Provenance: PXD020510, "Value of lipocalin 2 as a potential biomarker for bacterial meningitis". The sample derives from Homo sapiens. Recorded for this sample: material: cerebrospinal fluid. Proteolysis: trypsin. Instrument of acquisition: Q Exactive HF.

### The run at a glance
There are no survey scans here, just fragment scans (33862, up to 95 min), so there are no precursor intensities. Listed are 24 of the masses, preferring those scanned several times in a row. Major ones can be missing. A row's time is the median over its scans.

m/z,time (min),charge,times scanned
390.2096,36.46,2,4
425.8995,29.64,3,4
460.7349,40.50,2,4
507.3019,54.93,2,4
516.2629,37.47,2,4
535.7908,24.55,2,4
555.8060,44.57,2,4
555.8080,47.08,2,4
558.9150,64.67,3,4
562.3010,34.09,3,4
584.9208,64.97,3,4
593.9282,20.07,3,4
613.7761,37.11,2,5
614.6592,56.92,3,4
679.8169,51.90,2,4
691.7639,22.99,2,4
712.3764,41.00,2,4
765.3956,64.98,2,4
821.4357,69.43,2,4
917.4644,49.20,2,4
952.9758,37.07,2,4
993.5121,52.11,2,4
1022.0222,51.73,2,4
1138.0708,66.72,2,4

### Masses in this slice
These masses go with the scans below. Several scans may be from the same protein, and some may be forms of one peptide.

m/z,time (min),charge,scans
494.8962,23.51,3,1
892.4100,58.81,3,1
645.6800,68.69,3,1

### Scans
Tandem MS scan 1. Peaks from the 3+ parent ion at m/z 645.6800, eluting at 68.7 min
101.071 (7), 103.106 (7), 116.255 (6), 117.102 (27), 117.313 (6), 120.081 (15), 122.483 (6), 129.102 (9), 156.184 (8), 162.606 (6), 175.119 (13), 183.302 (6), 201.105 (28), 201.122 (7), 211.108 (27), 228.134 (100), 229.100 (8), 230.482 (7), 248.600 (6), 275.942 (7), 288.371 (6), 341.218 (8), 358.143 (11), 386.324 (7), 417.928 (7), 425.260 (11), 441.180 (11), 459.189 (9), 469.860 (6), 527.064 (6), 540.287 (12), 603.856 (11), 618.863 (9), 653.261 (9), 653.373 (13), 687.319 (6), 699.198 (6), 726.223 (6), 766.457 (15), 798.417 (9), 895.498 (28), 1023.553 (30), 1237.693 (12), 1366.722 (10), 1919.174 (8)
Labelled peaks: {"y1": 175.119, "y3": 425.260, "y4": 540.287, "y5": 653.373, "y6": 766.457, "y7": 895.498, "y8": 1023.553, "y10": 1237.693, "y11": 1366.722, "b2": 228.134, "b3": 341.218, "b2-NH3": 211.108, "int PM-CO": 201.105, "int PM": 229.100, "int PME": 358.143, "int PMET": 459.189, "immonium Q": 101.071}
ID: VQLPMETLQELLDLHR (prob. 90%)
Protein: Guanylate-binding protein 5 (GBP5, Q96PP8)

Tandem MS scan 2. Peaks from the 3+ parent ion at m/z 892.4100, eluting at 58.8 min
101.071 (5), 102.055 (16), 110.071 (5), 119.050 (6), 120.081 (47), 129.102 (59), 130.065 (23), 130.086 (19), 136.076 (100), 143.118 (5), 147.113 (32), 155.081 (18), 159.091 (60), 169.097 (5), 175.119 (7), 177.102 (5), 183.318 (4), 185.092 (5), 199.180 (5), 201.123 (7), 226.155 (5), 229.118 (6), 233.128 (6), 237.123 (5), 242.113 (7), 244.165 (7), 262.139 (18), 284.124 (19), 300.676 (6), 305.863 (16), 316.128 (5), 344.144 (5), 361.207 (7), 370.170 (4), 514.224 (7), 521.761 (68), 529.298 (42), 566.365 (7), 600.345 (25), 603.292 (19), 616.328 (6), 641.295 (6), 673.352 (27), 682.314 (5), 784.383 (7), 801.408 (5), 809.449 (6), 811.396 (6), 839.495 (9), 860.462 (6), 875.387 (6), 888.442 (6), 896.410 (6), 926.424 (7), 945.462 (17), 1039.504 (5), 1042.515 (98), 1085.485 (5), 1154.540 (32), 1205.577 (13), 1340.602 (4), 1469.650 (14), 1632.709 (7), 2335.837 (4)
Labelled peaks: {"y1": 147.113, "y2": 262.139, "y3": 361.207, "y5": 529.298, "y6": 616.328, "y7": 673.352, "y8": 801.408, "y9": 888.442, "y10": 945.462, "y11": 1042.515, "y11^2": 521.761, "y12": 1205.577, "y12^2": 603.292, "b5": 641.295, "b7": 811.396, "b8": 926.424, "b9": 1039.504, "b10": 1154.540, "b11": 1340.602, "b12": 1469.650, "b13": 1632.709, "y1-H2O": 129.102, "y1-NH3": 130.086, "y8-NH3": 784.383, "int PG": 155.081, "int PA": 169.097, "int SP": 185.092, "int LD-CO": 201.123, "int LD": 229.118, "int PGS": 242.113, "int WE": 316.128, "int DLD": 344.144, "int PGSQ": 370.170, "int PGSQGS": 514.224, "immonium Q": 101.071, "immonium E": 102.055, "immonium F": 120.081, "immonium Y": 136.076, "immonium W": 159.091}
ID: KYSFDGLDLDWEYPGSQGSPAVDK at M+1 (prob. 99%)
Protein: Chitotriosidase-1 (CHIT1, Q13231)

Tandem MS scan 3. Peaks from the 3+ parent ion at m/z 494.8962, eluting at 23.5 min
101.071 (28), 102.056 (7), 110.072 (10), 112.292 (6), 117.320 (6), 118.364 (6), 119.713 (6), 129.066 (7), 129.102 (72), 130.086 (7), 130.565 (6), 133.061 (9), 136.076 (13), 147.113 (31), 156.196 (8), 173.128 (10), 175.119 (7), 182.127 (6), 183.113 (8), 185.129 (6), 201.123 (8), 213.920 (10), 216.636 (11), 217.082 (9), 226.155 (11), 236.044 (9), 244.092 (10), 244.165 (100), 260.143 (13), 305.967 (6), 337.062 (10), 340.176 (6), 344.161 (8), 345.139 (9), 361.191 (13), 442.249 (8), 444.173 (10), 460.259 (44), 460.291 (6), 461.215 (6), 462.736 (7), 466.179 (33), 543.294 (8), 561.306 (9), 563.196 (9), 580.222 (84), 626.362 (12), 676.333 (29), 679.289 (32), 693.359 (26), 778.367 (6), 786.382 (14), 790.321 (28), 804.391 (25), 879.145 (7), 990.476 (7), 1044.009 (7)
Labelled peaks: {"y1": 147.113, "y2": 244.165, "y3": 466.179, "y4": 580.222, "y5": 679.289, "b2": 260.143, "b3": 361.191, "b4": 460.259, "b5": 561.306, "b6": 676.333, "b7": 804.391, "y1-H2O": 129.102, "y1-NH3": 130.086, "y2-H2O": 226.155, "y4-NH3": 563.196, "y6-NH3": 790.321, "b3-NH3": 344.161, "b4-H2O": 442.249, "b5-H2O": 543.294, "b7-H2O": 786.382, "int TV-CO": 173.128, "int TV-H2O": 183.113, "int TV": 201.123, "int TD": 217.082, "int DQ": 244.092, "int NC[+119.0041]": 337.062, "int TDQ": 345.139, "immonium Q": 101.071}
ID: KMTVTDQVNC[+119.0041]PK (prob. 40%)
Protein: Apolipoprotein D (APOD, P05090), if the peptide is right

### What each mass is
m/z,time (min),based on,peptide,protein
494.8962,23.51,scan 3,KMTVTDQVNC[+119.0041]PK (only a guess),"APOD, if the peptide is right"
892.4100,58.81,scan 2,KYSFDGLDLDWEYPGSQGSPAVDK at M+1,CHIT1
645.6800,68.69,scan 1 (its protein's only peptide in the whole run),VQLPMETLQELLDLHR,GBP5 (rests on one peptide)